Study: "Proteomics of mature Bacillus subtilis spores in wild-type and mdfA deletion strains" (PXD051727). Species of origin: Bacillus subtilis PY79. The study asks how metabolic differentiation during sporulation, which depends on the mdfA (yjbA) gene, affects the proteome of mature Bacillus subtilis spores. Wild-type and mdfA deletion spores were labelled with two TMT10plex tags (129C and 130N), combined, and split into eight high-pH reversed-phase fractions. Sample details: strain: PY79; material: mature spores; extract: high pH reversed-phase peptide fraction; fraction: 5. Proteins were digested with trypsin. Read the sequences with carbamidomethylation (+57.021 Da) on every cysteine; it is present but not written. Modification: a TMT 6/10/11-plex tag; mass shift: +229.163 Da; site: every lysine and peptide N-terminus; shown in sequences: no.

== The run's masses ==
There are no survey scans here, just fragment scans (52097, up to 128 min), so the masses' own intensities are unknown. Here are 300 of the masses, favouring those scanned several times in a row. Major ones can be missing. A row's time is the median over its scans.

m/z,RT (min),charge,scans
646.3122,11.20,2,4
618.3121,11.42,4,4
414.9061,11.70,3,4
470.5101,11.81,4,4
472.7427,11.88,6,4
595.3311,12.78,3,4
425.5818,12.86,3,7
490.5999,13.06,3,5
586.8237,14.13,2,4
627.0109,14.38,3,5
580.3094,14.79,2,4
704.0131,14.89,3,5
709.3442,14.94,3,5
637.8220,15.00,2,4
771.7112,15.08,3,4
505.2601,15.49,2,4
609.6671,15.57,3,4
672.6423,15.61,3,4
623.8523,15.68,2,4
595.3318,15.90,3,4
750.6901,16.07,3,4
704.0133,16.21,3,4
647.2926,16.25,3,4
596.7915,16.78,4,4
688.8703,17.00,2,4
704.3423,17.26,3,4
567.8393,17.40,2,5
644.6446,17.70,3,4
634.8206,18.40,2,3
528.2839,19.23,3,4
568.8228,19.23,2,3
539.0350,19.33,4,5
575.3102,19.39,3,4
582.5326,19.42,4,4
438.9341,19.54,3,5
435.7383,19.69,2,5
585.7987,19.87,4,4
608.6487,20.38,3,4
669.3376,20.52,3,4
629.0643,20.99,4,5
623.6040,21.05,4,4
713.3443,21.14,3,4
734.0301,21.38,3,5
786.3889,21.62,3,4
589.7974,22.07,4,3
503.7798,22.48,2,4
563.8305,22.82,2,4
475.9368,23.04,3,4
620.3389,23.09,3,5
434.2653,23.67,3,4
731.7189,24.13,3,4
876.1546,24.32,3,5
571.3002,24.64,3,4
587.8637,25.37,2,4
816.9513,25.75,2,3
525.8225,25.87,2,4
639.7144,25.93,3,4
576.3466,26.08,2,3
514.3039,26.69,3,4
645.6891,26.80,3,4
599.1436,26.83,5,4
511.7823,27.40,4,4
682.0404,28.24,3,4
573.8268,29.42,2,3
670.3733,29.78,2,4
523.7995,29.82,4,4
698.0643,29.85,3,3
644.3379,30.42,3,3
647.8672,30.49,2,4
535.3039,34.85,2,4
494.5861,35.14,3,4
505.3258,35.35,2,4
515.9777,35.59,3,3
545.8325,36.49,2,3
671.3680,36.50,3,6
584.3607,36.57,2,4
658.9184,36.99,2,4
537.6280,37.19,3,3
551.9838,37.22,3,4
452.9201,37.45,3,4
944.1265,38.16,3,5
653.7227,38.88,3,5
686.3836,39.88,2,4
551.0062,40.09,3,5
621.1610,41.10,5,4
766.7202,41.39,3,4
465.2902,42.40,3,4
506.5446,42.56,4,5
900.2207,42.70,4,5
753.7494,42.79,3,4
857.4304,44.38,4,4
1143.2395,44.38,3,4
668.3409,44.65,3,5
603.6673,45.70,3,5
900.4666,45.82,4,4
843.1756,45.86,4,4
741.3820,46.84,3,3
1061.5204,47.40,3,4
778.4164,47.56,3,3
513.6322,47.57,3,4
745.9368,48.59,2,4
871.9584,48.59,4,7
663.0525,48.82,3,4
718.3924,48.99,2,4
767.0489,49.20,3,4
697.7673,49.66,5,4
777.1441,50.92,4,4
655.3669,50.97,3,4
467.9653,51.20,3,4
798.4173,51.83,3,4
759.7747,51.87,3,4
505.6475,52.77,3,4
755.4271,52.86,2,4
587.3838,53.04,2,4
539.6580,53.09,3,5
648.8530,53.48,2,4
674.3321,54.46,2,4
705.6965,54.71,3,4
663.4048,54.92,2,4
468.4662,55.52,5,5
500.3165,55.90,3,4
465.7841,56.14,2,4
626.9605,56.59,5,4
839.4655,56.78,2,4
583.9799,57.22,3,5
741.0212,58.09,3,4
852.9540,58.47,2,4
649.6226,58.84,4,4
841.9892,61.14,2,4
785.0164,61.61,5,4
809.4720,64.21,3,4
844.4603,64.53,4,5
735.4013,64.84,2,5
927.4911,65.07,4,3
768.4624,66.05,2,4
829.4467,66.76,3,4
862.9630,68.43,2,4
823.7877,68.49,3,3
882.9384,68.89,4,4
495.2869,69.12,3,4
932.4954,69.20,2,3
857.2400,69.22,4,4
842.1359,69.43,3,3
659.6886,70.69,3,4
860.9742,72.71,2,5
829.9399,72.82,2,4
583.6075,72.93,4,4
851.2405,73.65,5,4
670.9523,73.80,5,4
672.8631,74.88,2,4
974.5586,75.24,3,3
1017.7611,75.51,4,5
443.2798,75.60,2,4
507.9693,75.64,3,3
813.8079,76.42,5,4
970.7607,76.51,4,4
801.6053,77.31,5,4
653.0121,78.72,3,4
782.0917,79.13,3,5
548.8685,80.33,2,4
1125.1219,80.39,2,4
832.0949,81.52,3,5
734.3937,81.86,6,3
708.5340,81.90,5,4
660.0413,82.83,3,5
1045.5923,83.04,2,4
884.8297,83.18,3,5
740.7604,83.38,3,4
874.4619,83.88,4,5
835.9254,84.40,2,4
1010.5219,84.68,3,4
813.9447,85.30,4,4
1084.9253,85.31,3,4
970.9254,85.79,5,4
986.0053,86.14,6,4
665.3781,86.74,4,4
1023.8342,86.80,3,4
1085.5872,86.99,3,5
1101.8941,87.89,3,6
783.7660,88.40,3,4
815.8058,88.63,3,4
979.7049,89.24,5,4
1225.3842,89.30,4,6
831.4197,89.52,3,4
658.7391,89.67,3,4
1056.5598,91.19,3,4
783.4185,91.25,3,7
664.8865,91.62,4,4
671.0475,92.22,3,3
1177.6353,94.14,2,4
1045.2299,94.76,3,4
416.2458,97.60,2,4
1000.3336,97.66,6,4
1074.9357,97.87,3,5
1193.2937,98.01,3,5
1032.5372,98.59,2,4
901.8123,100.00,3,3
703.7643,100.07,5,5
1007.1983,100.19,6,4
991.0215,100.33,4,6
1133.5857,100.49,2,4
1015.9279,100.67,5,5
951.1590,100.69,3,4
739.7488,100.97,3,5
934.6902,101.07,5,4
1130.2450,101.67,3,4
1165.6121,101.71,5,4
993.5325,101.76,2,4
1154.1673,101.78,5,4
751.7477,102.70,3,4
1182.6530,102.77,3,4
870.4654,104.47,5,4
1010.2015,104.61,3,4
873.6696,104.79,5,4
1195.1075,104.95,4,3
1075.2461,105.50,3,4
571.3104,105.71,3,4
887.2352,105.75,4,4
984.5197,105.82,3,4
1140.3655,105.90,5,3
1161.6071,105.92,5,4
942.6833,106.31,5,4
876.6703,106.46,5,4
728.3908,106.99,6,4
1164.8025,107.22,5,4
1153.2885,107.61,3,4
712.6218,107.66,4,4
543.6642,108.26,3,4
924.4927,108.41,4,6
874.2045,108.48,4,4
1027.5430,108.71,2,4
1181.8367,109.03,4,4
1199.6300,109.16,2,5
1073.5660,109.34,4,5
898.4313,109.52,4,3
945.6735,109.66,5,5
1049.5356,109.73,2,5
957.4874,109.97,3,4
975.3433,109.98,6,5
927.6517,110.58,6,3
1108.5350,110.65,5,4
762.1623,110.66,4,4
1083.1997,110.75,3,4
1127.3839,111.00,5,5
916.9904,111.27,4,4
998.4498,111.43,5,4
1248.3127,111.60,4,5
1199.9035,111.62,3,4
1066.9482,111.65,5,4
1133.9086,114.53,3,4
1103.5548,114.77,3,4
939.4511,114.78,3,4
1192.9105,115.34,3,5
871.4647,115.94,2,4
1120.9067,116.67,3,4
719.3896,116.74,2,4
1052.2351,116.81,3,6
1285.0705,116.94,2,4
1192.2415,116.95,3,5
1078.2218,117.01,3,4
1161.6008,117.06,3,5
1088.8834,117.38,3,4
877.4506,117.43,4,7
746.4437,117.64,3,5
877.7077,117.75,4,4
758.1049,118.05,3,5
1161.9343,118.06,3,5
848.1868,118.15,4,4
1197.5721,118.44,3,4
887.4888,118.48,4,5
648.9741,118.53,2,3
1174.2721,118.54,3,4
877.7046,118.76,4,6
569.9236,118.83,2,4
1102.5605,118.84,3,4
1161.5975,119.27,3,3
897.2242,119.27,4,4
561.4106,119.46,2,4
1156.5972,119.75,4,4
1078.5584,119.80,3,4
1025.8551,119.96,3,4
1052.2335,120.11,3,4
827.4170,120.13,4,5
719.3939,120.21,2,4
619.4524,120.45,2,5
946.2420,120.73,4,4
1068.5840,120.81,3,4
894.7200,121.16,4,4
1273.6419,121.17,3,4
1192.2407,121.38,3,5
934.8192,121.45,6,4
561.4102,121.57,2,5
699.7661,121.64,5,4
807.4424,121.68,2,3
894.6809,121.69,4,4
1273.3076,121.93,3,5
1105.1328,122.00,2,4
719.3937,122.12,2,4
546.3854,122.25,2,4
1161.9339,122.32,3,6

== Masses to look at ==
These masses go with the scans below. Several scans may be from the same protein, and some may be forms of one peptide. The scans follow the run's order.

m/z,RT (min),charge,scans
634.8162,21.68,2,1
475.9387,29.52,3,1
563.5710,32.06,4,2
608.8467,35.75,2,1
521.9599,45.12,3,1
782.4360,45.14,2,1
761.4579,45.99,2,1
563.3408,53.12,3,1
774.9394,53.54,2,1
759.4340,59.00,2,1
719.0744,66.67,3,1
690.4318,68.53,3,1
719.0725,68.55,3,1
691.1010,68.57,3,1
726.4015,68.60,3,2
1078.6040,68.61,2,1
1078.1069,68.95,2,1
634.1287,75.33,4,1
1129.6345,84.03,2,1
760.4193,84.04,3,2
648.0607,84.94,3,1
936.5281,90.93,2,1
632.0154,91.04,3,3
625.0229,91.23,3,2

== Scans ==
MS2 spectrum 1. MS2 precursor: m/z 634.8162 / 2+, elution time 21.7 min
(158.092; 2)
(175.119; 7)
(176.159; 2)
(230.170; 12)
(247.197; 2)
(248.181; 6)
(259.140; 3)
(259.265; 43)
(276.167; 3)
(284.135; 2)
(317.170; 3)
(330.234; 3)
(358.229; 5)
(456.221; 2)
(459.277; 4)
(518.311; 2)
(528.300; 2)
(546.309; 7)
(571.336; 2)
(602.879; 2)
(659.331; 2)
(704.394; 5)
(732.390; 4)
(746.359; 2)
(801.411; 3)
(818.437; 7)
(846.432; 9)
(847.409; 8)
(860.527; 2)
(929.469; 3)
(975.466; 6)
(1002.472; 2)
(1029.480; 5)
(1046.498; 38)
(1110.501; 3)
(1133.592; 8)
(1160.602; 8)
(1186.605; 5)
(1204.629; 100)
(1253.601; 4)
Likeliest peptide: QTSWNM[Oxidation]TR, 0.99
Protein: Penicillin-binding protein 1F (pbpF, P38050)
Interpreted peaks:
175.119 y1
276.167 y2
358.229 b1
459.277 b2
546.309 b3
732.390 b4
846.432 b5
158.092 y1-17
259.140 y2-17
659.331 y5-64
746.359 y6-64
847.409 y7-64
528.300 b3-18
929.469 b6-64
330.234 a1
518.311 a3
704.394 a4
818.437 a5
230.170 whole tag

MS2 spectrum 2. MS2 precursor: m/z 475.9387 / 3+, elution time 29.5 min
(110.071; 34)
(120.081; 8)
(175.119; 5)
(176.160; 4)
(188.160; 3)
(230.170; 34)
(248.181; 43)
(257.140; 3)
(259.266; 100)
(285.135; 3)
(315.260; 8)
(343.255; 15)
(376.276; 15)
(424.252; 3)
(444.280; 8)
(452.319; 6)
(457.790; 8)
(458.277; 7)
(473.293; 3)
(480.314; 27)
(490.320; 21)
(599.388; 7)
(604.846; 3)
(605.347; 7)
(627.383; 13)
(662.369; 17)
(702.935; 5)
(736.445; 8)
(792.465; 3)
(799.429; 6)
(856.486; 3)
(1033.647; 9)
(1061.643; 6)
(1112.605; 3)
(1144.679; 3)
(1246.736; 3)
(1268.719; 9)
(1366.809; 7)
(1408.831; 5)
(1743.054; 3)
Likeliest peptide: IHFHGN[Deamidated]NK, 0.99
Protein: Diaminopimelate decarboxylase (lysA, P23630)
Interpreted peaks:
376.276 y1
490.320 y2
605.347 y3
662.369 y4
799.429 y5
343.255 b1
480.314 b2
627.383 b3
473.293 y2-17
315.260 a1
452.319 a2
599.388 a3
110.071 imm(H)
120.081 imm(F)
230.170 whole tag

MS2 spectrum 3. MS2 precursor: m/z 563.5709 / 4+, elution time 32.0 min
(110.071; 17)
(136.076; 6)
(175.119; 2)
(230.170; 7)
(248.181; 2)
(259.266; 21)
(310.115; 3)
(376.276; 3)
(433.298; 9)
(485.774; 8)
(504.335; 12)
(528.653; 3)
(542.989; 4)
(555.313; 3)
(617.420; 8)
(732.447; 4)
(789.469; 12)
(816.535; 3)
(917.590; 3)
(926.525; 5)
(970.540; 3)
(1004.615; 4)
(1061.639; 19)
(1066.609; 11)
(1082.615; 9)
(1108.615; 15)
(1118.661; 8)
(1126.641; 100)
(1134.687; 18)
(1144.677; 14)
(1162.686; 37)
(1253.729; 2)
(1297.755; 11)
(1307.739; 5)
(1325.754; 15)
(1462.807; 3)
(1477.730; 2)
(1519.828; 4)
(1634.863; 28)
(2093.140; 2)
Likeliest peptide: KGTATSGTYHGDLAGK, 0.99
Protein: Penicillin-binding protein 1F (pbpF, P38050)
Interpreted peaks:
376.276 y1
433.298 y2
504.335 y3
617.420 y4
732.447 y5
789.469 y6
926.525 y7
816.535 b4
917.590 b5
1004.615 b6
1061.639 b7
1162.686 b8
1325.754 b9
1462.807 b10
1519.828 b11
1634.863 b12
1144.677 b8-18
1307.739 b9-18
1134.687 a8
1297.755 a9
310.115 internal-HGD
110.071 imm(H)
136.076 imm(Y)
230.170 whole tag

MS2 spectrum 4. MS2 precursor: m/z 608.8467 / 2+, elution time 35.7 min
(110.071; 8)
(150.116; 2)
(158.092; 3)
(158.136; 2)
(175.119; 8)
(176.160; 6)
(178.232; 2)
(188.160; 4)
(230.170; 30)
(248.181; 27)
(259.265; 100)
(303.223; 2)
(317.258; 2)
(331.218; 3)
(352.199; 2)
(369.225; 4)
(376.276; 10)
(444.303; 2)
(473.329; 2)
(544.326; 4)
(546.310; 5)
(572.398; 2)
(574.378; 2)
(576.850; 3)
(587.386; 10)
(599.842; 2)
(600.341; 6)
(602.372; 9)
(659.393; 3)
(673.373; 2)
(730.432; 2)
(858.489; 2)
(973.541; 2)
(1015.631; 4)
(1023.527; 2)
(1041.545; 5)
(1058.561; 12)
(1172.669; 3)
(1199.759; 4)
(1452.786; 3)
Likeliest peptide: TGGVEAAIGGR, 0.90
Protein: Penicillin-binding protein 1F (pbpF, P38050)
Interpreted peaks:
175.119 y1
331.218 b1
544.326 b4
673.373 b5
158.092 y1-17
303.223 a1
599.842 p-18^2+
600.341 p-17^2+
230.170 whole tag

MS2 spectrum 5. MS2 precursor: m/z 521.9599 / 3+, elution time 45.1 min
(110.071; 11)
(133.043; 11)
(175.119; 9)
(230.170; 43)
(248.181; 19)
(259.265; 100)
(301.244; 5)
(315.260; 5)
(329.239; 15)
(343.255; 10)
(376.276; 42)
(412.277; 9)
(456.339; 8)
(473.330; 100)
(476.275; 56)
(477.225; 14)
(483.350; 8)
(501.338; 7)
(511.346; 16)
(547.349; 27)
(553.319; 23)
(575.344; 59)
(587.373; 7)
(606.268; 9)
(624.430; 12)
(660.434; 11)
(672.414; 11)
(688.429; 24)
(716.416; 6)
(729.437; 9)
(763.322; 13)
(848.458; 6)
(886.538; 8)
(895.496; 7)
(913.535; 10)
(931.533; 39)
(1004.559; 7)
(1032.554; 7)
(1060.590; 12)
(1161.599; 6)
Likeliest peptide: VM[Oxidation]VICENPK, 0.99
Protein: Large ribosomal subunit protein bL36 (rpmJ, P20278)
Interpreted peaks:
376.276 y1
473.330 y2
587.373 y3
716.416 y4
329.239 b1
476.275 b2
575.344 b3
688.429 b4
848.458 b5
412.277 b2-64
511.346 b3-64
624.430 b4-64
301.244 a1
547.349 a3
660.434 a4
133.043 imm(C(cam))
230.170 whole tag

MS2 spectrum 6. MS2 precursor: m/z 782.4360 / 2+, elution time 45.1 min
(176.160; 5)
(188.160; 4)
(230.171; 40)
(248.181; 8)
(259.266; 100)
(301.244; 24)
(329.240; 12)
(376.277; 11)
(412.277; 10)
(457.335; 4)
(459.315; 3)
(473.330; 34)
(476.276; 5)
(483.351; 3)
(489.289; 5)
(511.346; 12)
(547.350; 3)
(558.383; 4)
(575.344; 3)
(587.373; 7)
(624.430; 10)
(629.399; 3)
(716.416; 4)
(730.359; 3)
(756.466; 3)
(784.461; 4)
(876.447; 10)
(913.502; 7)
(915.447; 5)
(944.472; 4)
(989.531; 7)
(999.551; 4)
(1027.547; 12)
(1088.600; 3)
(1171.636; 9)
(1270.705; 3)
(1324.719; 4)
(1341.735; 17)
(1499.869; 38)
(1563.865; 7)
Same neutral mass as scan 5, in a different charge state and at about the same time. The peaks in common include scan 5's b1, b2, b3, y1, y2, y3 and y4.
Likeliest peptide: VM[Oxidation]VICENPK, 0.99
Protein: Large ribosomal subunit protein bL36 (rpmJ, P20278)
Interpreted peaks:
376.277 y1
473.330 y2
587.373 y3
716.416 y4
876.447 y5
989.531 y6
1088.600 y7
329.240 b1
476.276 b2
575.344 b3
1171.636 y8-64
412.277 b2-64
511.346 b3-64
624.430 b4-64
784.461 b5-64
913.502 b6-64
1027.547 b7-64
301.244 a1
547.350 a3
1563.865 p
230.171 whole tag

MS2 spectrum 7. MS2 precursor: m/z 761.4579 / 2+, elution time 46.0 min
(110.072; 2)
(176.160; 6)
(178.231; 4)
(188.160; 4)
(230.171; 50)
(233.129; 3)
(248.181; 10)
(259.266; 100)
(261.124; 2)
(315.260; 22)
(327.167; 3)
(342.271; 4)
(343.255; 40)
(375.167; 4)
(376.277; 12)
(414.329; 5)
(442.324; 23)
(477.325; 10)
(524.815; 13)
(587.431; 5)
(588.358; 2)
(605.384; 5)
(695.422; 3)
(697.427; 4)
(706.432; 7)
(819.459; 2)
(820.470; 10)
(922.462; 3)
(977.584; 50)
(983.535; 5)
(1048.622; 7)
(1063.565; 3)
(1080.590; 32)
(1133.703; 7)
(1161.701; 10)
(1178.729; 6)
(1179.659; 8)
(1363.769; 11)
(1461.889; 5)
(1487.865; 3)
Likeliest peptide: IVPYNTQTK, 0.99
Protein: Penicillin-binding protein 1F (pbpF, P38050)
Interpreted peaks:
376.277 y1
477.325 y2
605.384 y3
706.432 y4
820.470 y5
983.535 y6
1080.590 y7
1179.659 y8
343.255 b1
442.324 b2
588.358 y3-17
1063.565 y7-17
315.260 a1
414.329 a2
375.167 internal-PYN
230.171 whole tag

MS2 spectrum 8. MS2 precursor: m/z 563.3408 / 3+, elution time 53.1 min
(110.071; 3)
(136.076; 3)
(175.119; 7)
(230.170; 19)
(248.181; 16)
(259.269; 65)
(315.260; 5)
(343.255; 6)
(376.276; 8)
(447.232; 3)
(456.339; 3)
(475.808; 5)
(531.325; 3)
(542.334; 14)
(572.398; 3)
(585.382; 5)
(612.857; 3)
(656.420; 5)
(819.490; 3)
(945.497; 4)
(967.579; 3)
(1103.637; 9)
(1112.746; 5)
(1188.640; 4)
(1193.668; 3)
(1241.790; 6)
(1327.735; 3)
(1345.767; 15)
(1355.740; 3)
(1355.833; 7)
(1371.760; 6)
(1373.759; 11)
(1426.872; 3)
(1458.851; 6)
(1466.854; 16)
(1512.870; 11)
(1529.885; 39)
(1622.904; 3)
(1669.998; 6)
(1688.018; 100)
Likeliest peptide: IIEAVKENASR, 0.99
Protein: Diaminopimelate decarboxylase (lysA, P23630)
Interpreted peaks:
175.119 y1
447.232 y4
1103.637 y8
1345.767 y10
343.255 b1
456.339 b2
585.382 b3
656.420 b4
1112.746 b6
1241.790 b7
1355.833 b8
1426.872 b9
315.260 a1
1688.018 p
230.170 whole tag

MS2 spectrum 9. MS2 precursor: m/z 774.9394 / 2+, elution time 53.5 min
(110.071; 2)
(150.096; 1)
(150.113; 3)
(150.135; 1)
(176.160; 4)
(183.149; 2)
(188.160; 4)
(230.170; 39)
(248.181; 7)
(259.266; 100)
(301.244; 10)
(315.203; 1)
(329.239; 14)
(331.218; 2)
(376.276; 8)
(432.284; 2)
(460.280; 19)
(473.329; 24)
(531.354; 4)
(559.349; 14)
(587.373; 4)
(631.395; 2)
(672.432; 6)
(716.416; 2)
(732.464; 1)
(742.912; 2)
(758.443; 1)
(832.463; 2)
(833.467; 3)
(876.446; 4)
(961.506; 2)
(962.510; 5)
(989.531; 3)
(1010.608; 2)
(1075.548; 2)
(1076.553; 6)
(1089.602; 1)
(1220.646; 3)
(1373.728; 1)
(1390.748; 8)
Likeliest peptide: VMVICENPK as its M+1 isotope, 0.99
Protein: Large ribosomal subunit protein bL36 (rpmJ, P20278)
Interpreted peaks:
376.276 y1
473.329 y2
587.373 y3
716.416 y4
876.446 y5
989.531 y6
329.239 b1
460.280 b2
559.349 b3
672.432 b4
832.463 b5
961.506 b6
1075.548 b7
301.244 a1
432.284 a2
531.354 a3
230.170 whole tag
833.467 b5 isotope
962.510 b6 isotope
1076.553 b7 isotope

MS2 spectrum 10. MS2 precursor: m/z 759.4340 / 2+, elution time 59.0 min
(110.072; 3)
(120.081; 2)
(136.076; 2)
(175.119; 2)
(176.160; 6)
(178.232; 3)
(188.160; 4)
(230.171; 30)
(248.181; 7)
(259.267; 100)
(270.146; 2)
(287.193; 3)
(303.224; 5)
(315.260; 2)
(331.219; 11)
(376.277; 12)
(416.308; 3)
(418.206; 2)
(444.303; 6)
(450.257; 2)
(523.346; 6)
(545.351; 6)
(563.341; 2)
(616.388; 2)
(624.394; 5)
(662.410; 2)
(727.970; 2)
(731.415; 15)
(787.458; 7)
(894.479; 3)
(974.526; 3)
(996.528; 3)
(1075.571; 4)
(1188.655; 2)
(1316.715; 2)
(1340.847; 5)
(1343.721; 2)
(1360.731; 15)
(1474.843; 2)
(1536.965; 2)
Likeliest peptide: TLTADYTFK, 0.99
Protein: Penicillin-binding protein 1F (pbpF, P38050)
Interpreted peaks:
376.277 y1
523.346 y2
624.394 y3
787.458 y4
331.219 b1
444.303 b2
545.351 b3
616.388 b4
731.415 b5
894.479 b6
303.224 a1
416.308 a2
120.081 imm(F)
136.076 imm(Y)
230.171 whole tag

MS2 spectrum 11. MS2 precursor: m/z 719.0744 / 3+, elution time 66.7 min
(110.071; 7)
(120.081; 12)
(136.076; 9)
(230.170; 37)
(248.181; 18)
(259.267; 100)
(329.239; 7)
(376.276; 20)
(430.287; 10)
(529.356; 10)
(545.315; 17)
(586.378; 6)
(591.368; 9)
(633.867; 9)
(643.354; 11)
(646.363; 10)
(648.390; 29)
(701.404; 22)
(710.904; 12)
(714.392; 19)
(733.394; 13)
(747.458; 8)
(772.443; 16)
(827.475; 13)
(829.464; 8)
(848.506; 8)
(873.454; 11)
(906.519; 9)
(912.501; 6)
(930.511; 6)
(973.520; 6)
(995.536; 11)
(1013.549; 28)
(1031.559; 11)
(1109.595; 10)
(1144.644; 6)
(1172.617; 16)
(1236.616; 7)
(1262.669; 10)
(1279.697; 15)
Likeliest peptide: SLVGDAGTTLYTVGSQK, 0.99
Protein: Diaminopimelate decarboxylase (lysA, P23630)
Interpreted peaks:
376.276 y1
591.368 y3
648.390 y4
747.458 y5
848.506 y6
430.287 b2
529.356 b3
586.378 b4
701.404 b5
772.443 b6
829.464 b7
930.511 b8
1031.559 b9
1144.644 b10
912.501 b8-18
1013.549 b9-18
136.076 imm(Y)
230.170 whole tag

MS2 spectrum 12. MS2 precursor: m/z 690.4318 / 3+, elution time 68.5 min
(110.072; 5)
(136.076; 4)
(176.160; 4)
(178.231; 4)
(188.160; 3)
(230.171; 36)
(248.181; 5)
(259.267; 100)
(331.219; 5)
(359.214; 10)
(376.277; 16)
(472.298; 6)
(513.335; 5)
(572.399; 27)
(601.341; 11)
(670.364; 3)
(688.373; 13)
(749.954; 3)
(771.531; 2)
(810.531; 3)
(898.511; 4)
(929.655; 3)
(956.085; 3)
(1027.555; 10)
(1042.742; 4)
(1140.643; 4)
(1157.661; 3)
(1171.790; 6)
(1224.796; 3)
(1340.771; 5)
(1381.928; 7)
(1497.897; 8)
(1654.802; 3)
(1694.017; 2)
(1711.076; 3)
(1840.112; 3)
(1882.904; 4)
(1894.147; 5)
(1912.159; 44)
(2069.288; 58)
Likeliest peptide: ELESPIELKPVK, 0.99
Protein: Penicillin-binding protein 1F (pbpF, P38050)
Interpreted peaks:
376.277 y1
572.399 y3
929.655 y4
1042.742 y5
1171.790 y6
1381.928 y8
1711.076 y11
359.214 b1
472.298 b2
601.341 b3
688.373 b4
898.511 b6
1027.555 b7
1140.643 b8
1497.897 b9
1694.017 b11
670.364 b4-18
331.219 a1
2069.288 p
810.531 internal-PIELK
230.171 whole tag

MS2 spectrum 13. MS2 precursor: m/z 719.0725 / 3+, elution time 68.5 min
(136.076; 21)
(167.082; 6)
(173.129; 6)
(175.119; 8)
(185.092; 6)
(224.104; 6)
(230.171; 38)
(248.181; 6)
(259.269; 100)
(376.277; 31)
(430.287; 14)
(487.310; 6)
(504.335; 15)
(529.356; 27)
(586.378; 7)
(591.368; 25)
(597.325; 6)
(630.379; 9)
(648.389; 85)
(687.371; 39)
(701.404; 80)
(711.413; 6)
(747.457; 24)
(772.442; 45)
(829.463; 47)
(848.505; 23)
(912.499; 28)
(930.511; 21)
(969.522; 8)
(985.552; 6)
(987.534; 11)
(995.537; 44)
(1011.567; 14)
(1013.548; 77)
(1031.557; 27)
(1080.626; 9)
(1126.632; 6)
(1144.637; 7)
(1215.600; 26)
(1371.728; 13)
The same precursor as scan 11, but 2 min later. Shared peaks include scan 11's b8, b9, b10, y1, y3, y4, y5 and y6.
Likeliest peptide: SLVGDAGTTLYTVGSQK, 0.99
Protein: Diaminopimelate decarboxylase (lysA, P23630)
Interpreted peaks:
376.277 y1
504.335 y2
591.368 y3
648.389 y4
747.457 y5
848.505 y6
1011.567 y7
430.287 b2
529.356 b3
586.378 b4
701.404 b5
772.442 b6
829.463 b7
930.511 b8
1031.557 b9
1144.637 b10
487.310 y2-17
630.379 y4-18
912.499 b8-18
1013.548 b9-18
1126.632 b10-18
136.076 imm(Y)
230.171 whole tag

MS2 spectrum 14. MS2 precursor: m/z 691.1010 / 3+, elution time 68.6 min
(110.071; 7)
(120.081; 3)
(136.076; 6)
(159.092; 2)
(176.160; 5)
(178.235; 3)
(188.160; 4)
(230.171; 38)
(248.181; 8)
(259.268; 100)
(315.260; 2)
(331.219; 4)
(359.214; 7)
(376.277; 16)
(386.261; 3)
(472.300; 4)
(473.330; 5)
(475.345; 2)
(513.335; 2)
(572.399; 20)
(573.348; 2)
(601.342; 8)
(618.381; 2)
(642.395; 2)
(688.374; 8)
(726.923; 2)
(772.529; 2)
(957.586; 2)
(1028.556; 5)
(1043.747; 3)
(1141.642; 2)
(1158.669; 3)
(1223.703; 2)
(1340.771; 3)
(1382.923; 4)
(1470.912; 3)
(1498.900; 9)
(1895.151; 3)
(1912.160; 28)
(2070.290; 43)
Likeliest peptide: ELESPIELKPVK as its M+2 isotope, 0.99
Protein: Penicillin-binding protein 1F (pbpF, P38050)
Interpreted peaks:
376.277 y1
475.345 y2
572.399 y3
359.214 b1
472.300 b2
601.342 b3
688.374 b4
331.219 a1
573.348 a3
230.171 whole tag

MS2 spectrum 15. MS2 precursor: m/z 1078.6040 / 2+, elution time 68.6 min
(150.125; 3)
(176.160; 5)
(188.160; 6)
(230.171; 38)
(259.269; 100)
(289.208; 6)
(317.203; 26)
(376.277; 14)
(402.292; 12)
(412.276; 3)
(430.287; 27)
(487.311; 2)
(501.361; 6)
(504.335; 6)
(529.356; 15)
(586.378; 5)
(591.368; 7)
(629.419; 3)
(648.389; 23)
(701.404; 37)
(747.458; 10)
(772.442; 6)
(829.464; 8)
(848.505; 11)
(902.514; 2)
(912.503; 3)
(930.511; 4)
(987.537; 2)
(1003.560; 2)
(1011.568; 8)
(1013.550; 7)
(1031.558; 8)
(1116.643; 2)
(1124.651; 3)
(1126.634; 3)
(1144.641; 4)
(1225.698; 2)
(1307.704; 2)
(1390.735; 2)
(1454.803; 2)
Likeliest peptide: SLVGDAGTTLYTVGSQK as its M+1 isotope, 0.99
Protein: Diaminopimelate decarboxylase (lysA, P23630)
Interpreted peaks:
376.277 y1
504.335 y2
591.368 y3
648.389 y4
747.458 y5
848.505 y6
1011.568 y7
1124.651 y8
1225.698 y9
1454.803 y12
317.203 b1
430.287 b2
529.356 b3
586.378 b4
701.404 b5
772.442 b6
829.464 b7
930.511 b8
1031.558 b9
1144.641 b10
1307.704 b11
487.311 y2-17
412.276 b2-18
912.503 b8-18
1013.550 b9-18
1126.634 b10-18
1390.735 b12-18
289.208 a1
402.292 a2
501.361 a3
902.514 a8
1003.560 a9
1116.643 a10
230.171 whole tag

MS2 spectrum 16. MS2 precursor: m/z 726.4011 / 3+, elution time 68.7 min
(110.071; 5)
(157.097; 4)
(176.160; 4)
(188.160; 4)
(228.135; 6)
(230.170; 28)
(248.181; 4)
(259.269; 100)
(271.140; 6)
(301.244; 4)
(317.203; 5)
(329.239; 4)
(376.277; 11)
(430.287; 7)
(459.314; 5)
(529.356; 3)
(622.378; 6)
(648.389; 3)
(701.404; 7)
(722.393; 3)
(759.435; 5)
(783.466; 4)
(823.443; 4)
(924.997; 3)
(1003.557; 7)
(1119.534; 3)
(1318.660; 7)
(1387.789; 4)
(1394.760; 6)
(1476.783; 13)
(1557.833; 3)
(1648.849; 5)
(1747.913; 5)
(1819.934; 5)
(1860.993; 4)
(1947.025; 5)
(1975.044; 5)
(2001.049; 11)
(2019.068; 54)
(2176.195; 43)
Likeliest peptide: unassigned

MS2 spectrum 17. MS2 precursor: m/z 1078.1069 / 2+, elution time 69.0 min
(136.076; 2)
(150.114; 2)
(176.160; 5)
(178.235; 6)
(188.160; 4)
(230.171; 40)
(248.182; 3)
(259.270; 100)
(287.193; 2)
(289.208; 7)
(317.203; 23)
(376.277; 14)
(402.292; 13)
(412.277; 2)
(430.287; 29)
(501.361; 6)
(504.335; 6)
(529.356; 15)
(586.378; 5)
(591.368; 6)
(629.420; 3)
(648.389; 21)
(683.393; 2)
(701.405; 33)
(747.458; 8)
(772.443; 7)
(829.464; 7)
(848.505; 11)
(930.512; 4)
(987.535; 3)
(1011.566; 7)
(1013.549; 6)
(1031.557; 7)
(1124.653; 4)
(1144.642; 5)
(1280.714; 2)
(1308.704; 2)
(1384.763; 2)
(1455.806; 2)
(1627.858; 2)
Same neutral mass as scan 11, in a different charge state, but 2 min later. Recurring here: that scan's b8, b9, b10, y1, y3, y4, y5 and y6.
Likeliest peptide: SLVGDAGTTLYTVGSQK, 0.99
Protein: Diaminopimelate decarboxylase (lysA, P23630)
Interpreted peaks:
376.277 y1
504.335 y2
591.368 y3
648.389 y4
747.458 y5
848.505 y6
1011.566 y7
1124.653 y8
317.203 b1
430.287 b2
529.356 b3
586.378 b4
701.405 b5
772.443 b6
829.464 b7
930.512 b8
1031.557 b9
1144.642 b10
412.277 b2-18
683.393 b5-18
1013.549 b9-18
289.208 a1
402.292 a2
501.361 a3
136.076 imm(Y)
230.171 whole tag

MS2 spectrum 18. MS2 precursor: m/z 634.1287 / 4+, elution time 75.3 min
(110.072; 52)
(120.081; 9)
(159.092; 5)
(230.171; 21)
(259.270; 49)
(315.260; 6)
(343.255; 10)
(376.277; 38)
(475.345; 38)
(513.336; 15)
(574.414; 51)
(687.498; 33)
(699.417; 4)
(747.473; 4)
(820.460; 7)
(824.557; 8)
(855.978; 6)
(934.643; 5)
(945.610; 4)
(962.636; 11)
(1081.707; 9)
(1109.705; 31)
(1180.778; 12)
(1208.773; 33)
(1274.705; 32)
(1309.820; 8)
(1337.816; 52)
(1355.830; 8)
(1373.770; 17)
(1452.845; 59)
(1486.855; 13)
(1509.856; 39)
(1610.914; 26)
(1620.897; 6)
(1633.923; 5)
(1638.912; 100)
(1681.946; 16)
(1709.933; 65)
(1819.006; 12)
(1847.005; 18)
Likeliest peptide: IPRPAVVFVEN[Deamidated]GEAHLVVK, 0.95
Protein: Diaminopimelate decarboxylase (lysA, P23630)
Interpreted peaks:
376.277 y1
475.345 y2
574.414 y3
687.498 y4
824.557 y5
343.255 b1
962.636 b7
1109.705 b8
1208.773 b9
1337.816 b10
1452.845 b11
1509.856 b12
1638.912 b13
1709.933 b14
1847.005 b15
747.473 b5-17
945.610 b7-17
1620.897 b13-18
315.260 a1
934.643 a7
1081.707 a8
1180.778 a9
1309.820 a10
1610.914 a13
1681.946 a14
1819.006 a15
110.072 imm(H)
120.081 imm(F)
230.171 whole tag

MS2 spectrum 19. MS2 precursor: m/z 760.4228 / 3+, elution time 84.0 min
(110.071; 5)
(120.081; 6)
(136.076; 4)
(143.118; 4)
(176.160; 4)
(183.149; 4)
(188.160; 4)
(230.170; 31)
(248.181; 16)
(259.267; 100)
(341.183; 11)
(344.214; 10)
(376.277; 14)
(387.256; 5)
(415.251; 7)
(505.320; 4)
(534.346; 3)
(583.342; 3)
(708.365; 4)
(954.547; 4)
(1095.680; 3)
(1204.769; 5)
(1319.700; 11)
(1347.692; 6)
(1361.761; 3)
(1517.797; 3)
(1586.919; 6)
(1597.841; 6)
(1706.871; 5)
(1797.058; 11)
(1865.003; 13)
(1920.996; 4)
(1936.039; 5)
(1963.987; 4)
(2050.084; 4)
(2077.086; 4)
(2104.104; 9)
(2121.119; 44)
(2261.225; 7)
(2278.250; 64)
Likeliest peptide: NAPAVWTLNEIGVETGK with a sodium ion in place of a proton (+21.982 Da) (unlocalised), 0.90
Protein: Penicillin-binding protein 1F (pbpF, P38050)
Interpreted peaks:
376.277 y1
534.346 y3
1597.841 y12
1865.003 y15
1936.039 y16
344.214 b1
415.251 b2
583.342 b4
1347.692 b10
1517.797 b12
387.256 a2
1319.700 a10
230.170 whole tag

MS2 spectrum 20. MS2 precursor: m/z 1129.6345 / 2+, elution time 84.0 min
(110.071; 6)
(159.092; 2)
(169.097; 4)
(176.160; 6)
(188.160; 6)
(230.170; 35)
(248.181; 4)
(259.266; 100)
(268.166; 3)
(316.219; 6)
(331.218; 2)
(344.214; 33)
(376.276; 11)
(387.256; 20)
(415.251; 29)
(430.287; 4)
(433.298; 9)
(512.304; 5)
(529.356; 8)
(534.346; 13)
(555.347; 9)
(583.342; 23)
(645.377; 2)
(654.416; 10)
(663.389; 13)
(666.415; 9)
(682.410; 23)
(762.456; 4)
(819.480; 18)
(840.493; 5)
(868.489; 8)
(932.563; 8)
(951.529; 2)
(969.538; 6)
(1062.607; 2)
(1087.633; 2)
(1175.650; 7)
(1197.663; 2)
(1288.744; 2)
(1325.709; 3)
Likeliest peptide: NAPAVWTLNEIGVETGK as its M+1 isotope, 0.99
Protein: Penicillin-binding protein 1F (pbpF, P38050)
Interpreted peaks:
376.276 y1
433.298 y2
534.346 y3
663.389 y4
762.456 y5
819.480 y6
932.563 y7
1175.650 y9
1288.744 y10
344.214 b1
415.251 b2
512.304 b3
583.342 b4
682.410 b5
868.489 b6
969.538 b7
1325.709 b10
645.377 y4-18
951.529 b7-18
316.219 a1
387.256 a2
555.347 a4
654.416 a5
840.493 a6
169.097 internal-AP
268.166 internal-PAV
159.092 imm(W)
230.170 whole tag

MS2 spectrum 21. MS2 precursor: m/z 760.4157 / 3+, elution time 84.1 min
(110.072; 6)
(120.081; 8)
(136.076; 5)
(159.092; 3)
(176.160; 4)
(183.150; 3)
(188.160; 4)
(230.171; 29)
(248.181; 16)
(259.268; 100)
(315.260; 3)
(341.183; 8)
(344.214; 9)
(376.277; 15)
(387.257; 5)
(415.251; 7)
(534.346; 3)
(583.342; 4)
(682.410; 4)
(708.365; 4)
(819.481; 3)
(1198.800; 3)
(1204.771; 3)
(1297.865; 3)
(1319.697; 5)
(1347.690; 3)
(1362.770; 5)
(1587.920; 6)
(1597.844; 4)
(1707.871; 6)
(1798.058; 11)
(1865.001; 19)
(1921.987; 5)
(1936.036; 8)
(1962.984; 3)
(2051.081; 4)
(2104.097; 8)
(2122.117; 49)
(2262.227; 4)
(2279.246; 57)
Same precursor as scan 19 and at about the same time. The peaks in common include that scan's b2, b4, b10, y1, y3, y12, y15 and y16.
Likeliest peptide: NAPAVWTLNEIGVETGK with a sodium ion in place of a proton (+21.982 Da) (unlocalised), 0.90
Protein: Penicillin-binding protein 1F (pbpF, P38050)
Interpreted peaks:
376.277 y1
534.346 y3
819.481 y6
1597.844 y12
1865.001 y15
1936.036 y16
344.214 b1
415.251 b2
583.342 b4
682.410 b5
1347.690 b10
387.257 a2
1319.697 a10
2279.246 p
159.092 imm(W)
230.171 whole tag

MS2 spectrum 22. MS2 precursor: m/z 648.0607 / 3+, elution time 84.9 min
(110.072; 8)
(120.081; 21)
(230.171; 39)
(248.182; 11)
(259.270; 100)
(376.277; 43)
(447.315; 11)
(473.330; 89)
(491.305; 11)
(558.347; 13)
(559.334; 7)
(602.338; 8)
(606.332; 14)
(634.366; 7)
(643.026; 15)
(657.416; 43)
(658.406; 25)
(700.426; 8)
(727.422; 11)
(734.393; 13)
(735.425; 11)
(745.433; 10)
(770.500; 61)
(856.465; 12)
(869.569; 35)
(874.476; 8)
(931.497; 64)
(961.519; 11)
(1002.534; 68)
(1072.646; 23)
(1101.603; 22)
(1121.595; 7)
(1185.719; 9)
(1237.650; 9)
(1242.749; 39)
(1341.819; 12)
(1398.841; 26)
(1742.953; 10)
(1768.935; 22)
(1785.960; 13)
Likeliest peptide: DLTVSEGAVLAAIPK, 0.99
Protein: Penicillin-binding protein 1F (pbpF, P38050)
Interpreted peaks:
376.277 y1
473.330 y2
559.334 b3
658.406 b4
745.433 b5
874.476 b6
931.497 b7
1002.534 b8
1101.603 b9
727.422 b5-18
856.465 b6-18
230.171 whole tag

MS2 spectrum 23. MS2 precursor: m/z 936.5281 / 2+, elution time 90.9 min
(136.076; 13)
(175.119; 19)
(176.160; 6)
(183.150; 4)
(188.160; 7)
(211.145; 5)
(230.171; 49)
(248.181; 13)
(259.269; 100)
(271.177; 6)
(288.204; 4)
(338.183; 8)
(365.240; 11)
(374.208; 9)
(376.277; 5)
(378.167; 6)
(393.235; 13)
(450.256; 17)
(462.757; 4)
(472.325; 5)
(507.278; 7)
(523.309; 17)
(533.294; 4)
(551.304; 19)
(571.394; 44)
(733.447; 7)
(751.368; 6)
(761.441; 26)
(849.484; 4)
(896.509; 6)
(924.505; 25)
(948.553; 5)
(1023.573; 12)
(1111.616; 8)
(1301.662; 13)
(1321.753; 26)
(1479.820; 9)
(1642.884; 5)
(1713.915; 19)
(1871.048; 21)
Likeliest peptide: YGTPLYVYDVALIR, 0.99
Protein: Diaminopimelate decarboxylase (lysA, P23630)
Interpreted peaks:
175.119 y1
288.204 y2
472.325 y4
571.394 y5
849.484 y7
948.553 y8
1111.616 y9
1321.753 y11
1479.820 y13
393.235 b1
450.256 b2
551.304 b3
761.441 b5
924.505 b6
1023.573 b7
1301.662 b9
271.177 y2-17
533.294 b3-18
365.240 a1
523.309 a3
733.447 a5
896.509 a6
183.150 internal-PL-28
211.145 internal-PL
374.208 internal-PLY
378.167 internal-VYD
751.368 internal-PLYVYD
136.076 imm(Y)
230.171 whole tag

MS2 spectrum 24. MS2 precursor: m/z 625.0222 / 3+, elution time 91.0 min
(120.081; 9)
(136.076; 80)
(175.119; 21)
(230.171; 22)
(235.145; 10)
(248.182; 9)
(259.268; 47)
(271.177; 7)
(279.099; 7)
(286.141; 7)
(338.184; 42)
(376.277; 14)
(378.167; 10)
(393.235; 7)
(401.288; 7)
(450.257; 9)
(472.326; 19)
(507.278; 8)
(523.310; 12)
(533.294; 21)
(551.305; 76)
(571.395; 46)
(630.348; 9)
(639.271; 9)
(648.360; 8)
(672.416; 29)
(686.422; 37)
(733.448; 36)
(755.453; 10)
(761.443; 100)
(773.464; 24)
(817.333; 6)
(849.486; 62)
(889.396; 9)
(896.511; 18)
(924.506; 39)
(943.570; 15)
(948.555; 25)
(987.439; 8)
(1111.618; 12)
Likeliest peptide: YGTPLYVYDVALIR as its M+1 isotope, 0.99
Protein: Diaminopimelate decarboxylase (lysA, P23630)
Interpreted peaks:
175.119 y1
401.288 y3
472.326 y4
571.395 y5
686.422 y6
849.486 y7
948.555 y8
1111.618 y9
393.235 b1
450.257 b2
551.305 b3
648.360 b4
761.443 b5
924.506 b6
271.177 y2-17
533.294 b3-18
630.348 b4-18
523.310 a3
733.448 a5
896.511 a6
279.099 internal-YD
286.141 internal-DVA
378.167 internal-VYD
136.076 imm(Y)
230.171 whole tag

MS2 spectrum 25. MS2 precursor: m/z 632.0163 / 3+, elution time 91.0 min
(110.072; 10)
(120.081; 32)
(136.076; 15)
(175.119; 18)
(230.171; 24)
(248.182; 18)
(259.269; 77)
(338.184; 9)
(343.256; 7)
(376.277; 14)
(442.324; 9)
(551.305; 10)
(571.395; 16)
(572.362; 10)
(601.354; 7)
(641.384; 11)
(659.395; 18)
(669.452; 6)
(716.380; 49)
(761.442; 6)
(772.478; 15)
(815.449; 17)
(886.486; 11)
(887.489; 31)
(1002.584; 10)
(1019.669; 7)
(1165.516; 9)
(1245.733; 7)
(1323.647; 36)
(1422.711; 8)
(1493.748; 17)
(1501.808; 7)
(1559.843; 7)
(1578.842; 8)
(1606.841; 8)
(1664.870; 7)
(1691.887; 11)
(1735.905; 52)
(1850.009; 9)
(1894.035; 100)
Relative to scan 23, the neutral mass is about 21.99 Da heavier. Shared peaks include that scan's b3, b5, y1 and y5. Shifted by that mass: scan 23's b9 to 1323.647, y13 to 1501.808.
Likeliest peptide: YGTPLYVYDVALIR and a sodium ion in place of a proton (+21.982 Da), position not fixed by the fragments, 0.90
Protein: Diaminopimelate decarboxylase (lysA, P23630)
Interpreted peaks:
175.119 y1
571.395 y5
1501.808 y13
551.305 b3
761.442 b5
1323.647 b9
1422.711 b10
1493.748 b11
1606.841 b12
1578.842 a12
1894.035 p
136.076 imm(Y)
230.171 whole tag

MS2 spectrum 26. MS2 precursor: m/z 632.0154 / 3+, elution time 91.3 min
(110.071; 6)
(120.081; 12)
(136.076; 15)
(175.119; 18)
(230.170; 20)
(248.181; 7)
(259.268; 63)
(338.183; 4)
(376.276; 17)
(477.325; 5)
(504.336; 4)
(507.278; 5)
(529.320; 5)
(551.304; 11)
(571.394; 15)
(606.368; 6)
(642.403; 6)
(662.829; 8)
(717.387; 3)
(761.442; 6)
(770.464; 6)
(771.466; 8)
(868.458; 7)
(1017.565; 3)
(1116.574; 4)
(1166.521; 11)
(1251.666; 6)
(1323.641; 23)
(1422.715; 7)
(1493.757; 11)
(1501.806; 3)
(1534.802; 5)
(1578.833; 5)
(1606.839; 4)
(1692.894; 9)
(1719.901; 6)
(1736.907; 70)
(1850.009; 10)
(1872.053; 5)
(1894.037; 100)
The same precursor as scan 25 and at about the same time. The peaks in common include scan 25's b5, b9, b10, b11, b12, y1, y5 and y13.
Likeliest peptide: YGTPLYVYDVALIR with a sodium ion in place of a proton (+21.982 Da); the site is not settled, 0.90
Protein: Diaminopimelate decarboxylase (lysA, P23630)
Interpreted peaks:
175.119 y1
571.394 y5
1501.806 y13
551.304 b3
761.442 b5
1323.641 b9
1422.715 b10
1493.757 b11
1606.839 b12
1116.574 y9-17
1578.833 a12
1894.037 p
136.076 imm(Y)
230.170 whole tag

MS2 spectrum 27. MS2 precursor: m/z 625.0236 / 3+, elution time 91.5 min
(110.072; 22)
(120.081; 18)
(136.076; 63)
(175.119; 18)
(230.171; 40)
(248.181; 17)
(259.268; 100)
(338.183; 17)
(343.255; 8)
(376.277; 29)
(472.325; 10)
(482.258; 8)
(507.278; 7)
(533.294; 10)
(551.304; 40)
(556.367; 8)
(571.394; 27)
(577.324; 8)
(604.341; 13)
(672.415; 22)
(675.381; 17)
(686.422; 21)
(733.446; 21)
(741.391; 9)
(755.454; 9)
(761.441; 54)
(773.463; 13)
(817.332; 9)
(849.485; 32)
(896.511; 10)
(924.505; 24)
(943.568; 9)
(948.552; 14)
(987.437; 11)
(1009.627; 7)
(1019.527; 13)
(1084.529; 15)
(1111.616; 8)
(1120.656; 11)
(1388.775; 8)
Likeliest peptide: YGTPLYVYDVALIR as its M+1 isotope, 0.99
Protein: Diaminopimelate decarboxylase (lysA, P23630)
Interpreted peaks:
175.119 y1
472.325 y4
571.394 y5
686.422 y6
849.485 y7
948.552 y8
1111.616 y9
551.304 b3
761.441 b5
924.505 b6
604.341 y10-17^2+
533.294 b3-18
733.446 a5
896.511 a6
136.076 imm(Y)
230.171 whole tag

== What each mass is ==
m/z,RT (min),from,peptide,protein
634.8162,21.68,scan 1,QTSWNM[Oxidation]TR,pbpF
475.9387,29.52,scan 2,IHFHGN[Deamidated]NK,lysA
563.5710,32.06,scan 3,KGTATSGTYHGDLAGK,pbpF
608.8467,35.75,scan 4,TGGVEAAIGGR,pbpF
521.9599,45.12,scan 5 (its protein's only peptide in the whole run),VM[Oxidation]VICENPK,rpmJ (rests on one peptide)
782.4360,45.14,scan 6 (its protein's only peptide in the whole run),VM[Oxidation]VICENPK,rpmJ (rests on one peptide)
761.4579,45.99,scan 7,IVPYNTQTK,pbpF
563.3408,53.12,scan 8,IIEAVKENASR,lysA
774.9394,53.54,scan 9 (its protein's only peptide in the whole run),VMVICENPK as its M+1 isotope,rpmJ (rests on one peptide)
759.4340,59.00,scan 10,TLTADYTFK,pbpF
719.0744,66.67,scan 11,SLVGDAGTTLYTVGSQK,lysA
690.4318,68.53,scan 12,ELESPIELKPVK,pbpF
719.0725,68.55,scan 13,SLVGDAGTTLYTVGSQK,lysA
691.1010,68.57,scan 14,ELESPIELKPVK as its M+2 isotope,pbpF
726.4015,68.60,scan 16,unlabelled,-
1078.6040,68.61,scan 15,SLVGDAGTTLYTVGSQK as its M+1 isotope,lysA
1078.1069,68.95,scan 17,SLVGDAGTTLYTVGSQK,lysA
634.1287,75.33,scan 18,IPRPAVVFVEN[Deamidated]GEAHLVVK,lysA
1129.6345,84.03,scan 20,NAPAVWTLNEIGVETGK as its M+1 isotope,pbpF
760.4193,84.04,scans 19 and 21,NAPAVWTLNEIGVETGK with a sodium ion in place of a proton (+21.982 Da) (unlocalised),pbpF
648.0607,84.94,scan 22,DLTVSEGAVLAAIPK,pbpF
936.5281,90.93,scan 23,YGTPLYVYDVALIR,lysA
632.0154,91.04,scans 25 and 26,YGTPLYVYDVALIR with a sodium ion in place of a proton (+21.982 Da); the site is not settled,lysA
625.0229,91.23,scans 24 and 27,YGTPLYVYDVALIR as its M+1 isotope,lysA

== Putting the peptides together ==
- Scans 1, 3, 4, 7, 10, 12, 14, 19, 20, 21 and 22: 8 peptides of Penicillin-binding protein 1F (pbpF, P38050). These scans cover residues 191-205, 331-341, 416-432, 507-514, 522-537, 612-632 and 690-698 of its 714 residues.
- Scans 2, 8, 11, 13, 15, 17, 18, 23, 24, 25, 26 and 27: 5 peptides of Diaminopimelate decarboxylase (lysA, P23630). These scans cover residues 29-42, 105-112, 269-279, 294-310 and 401-419 of its 439 residues.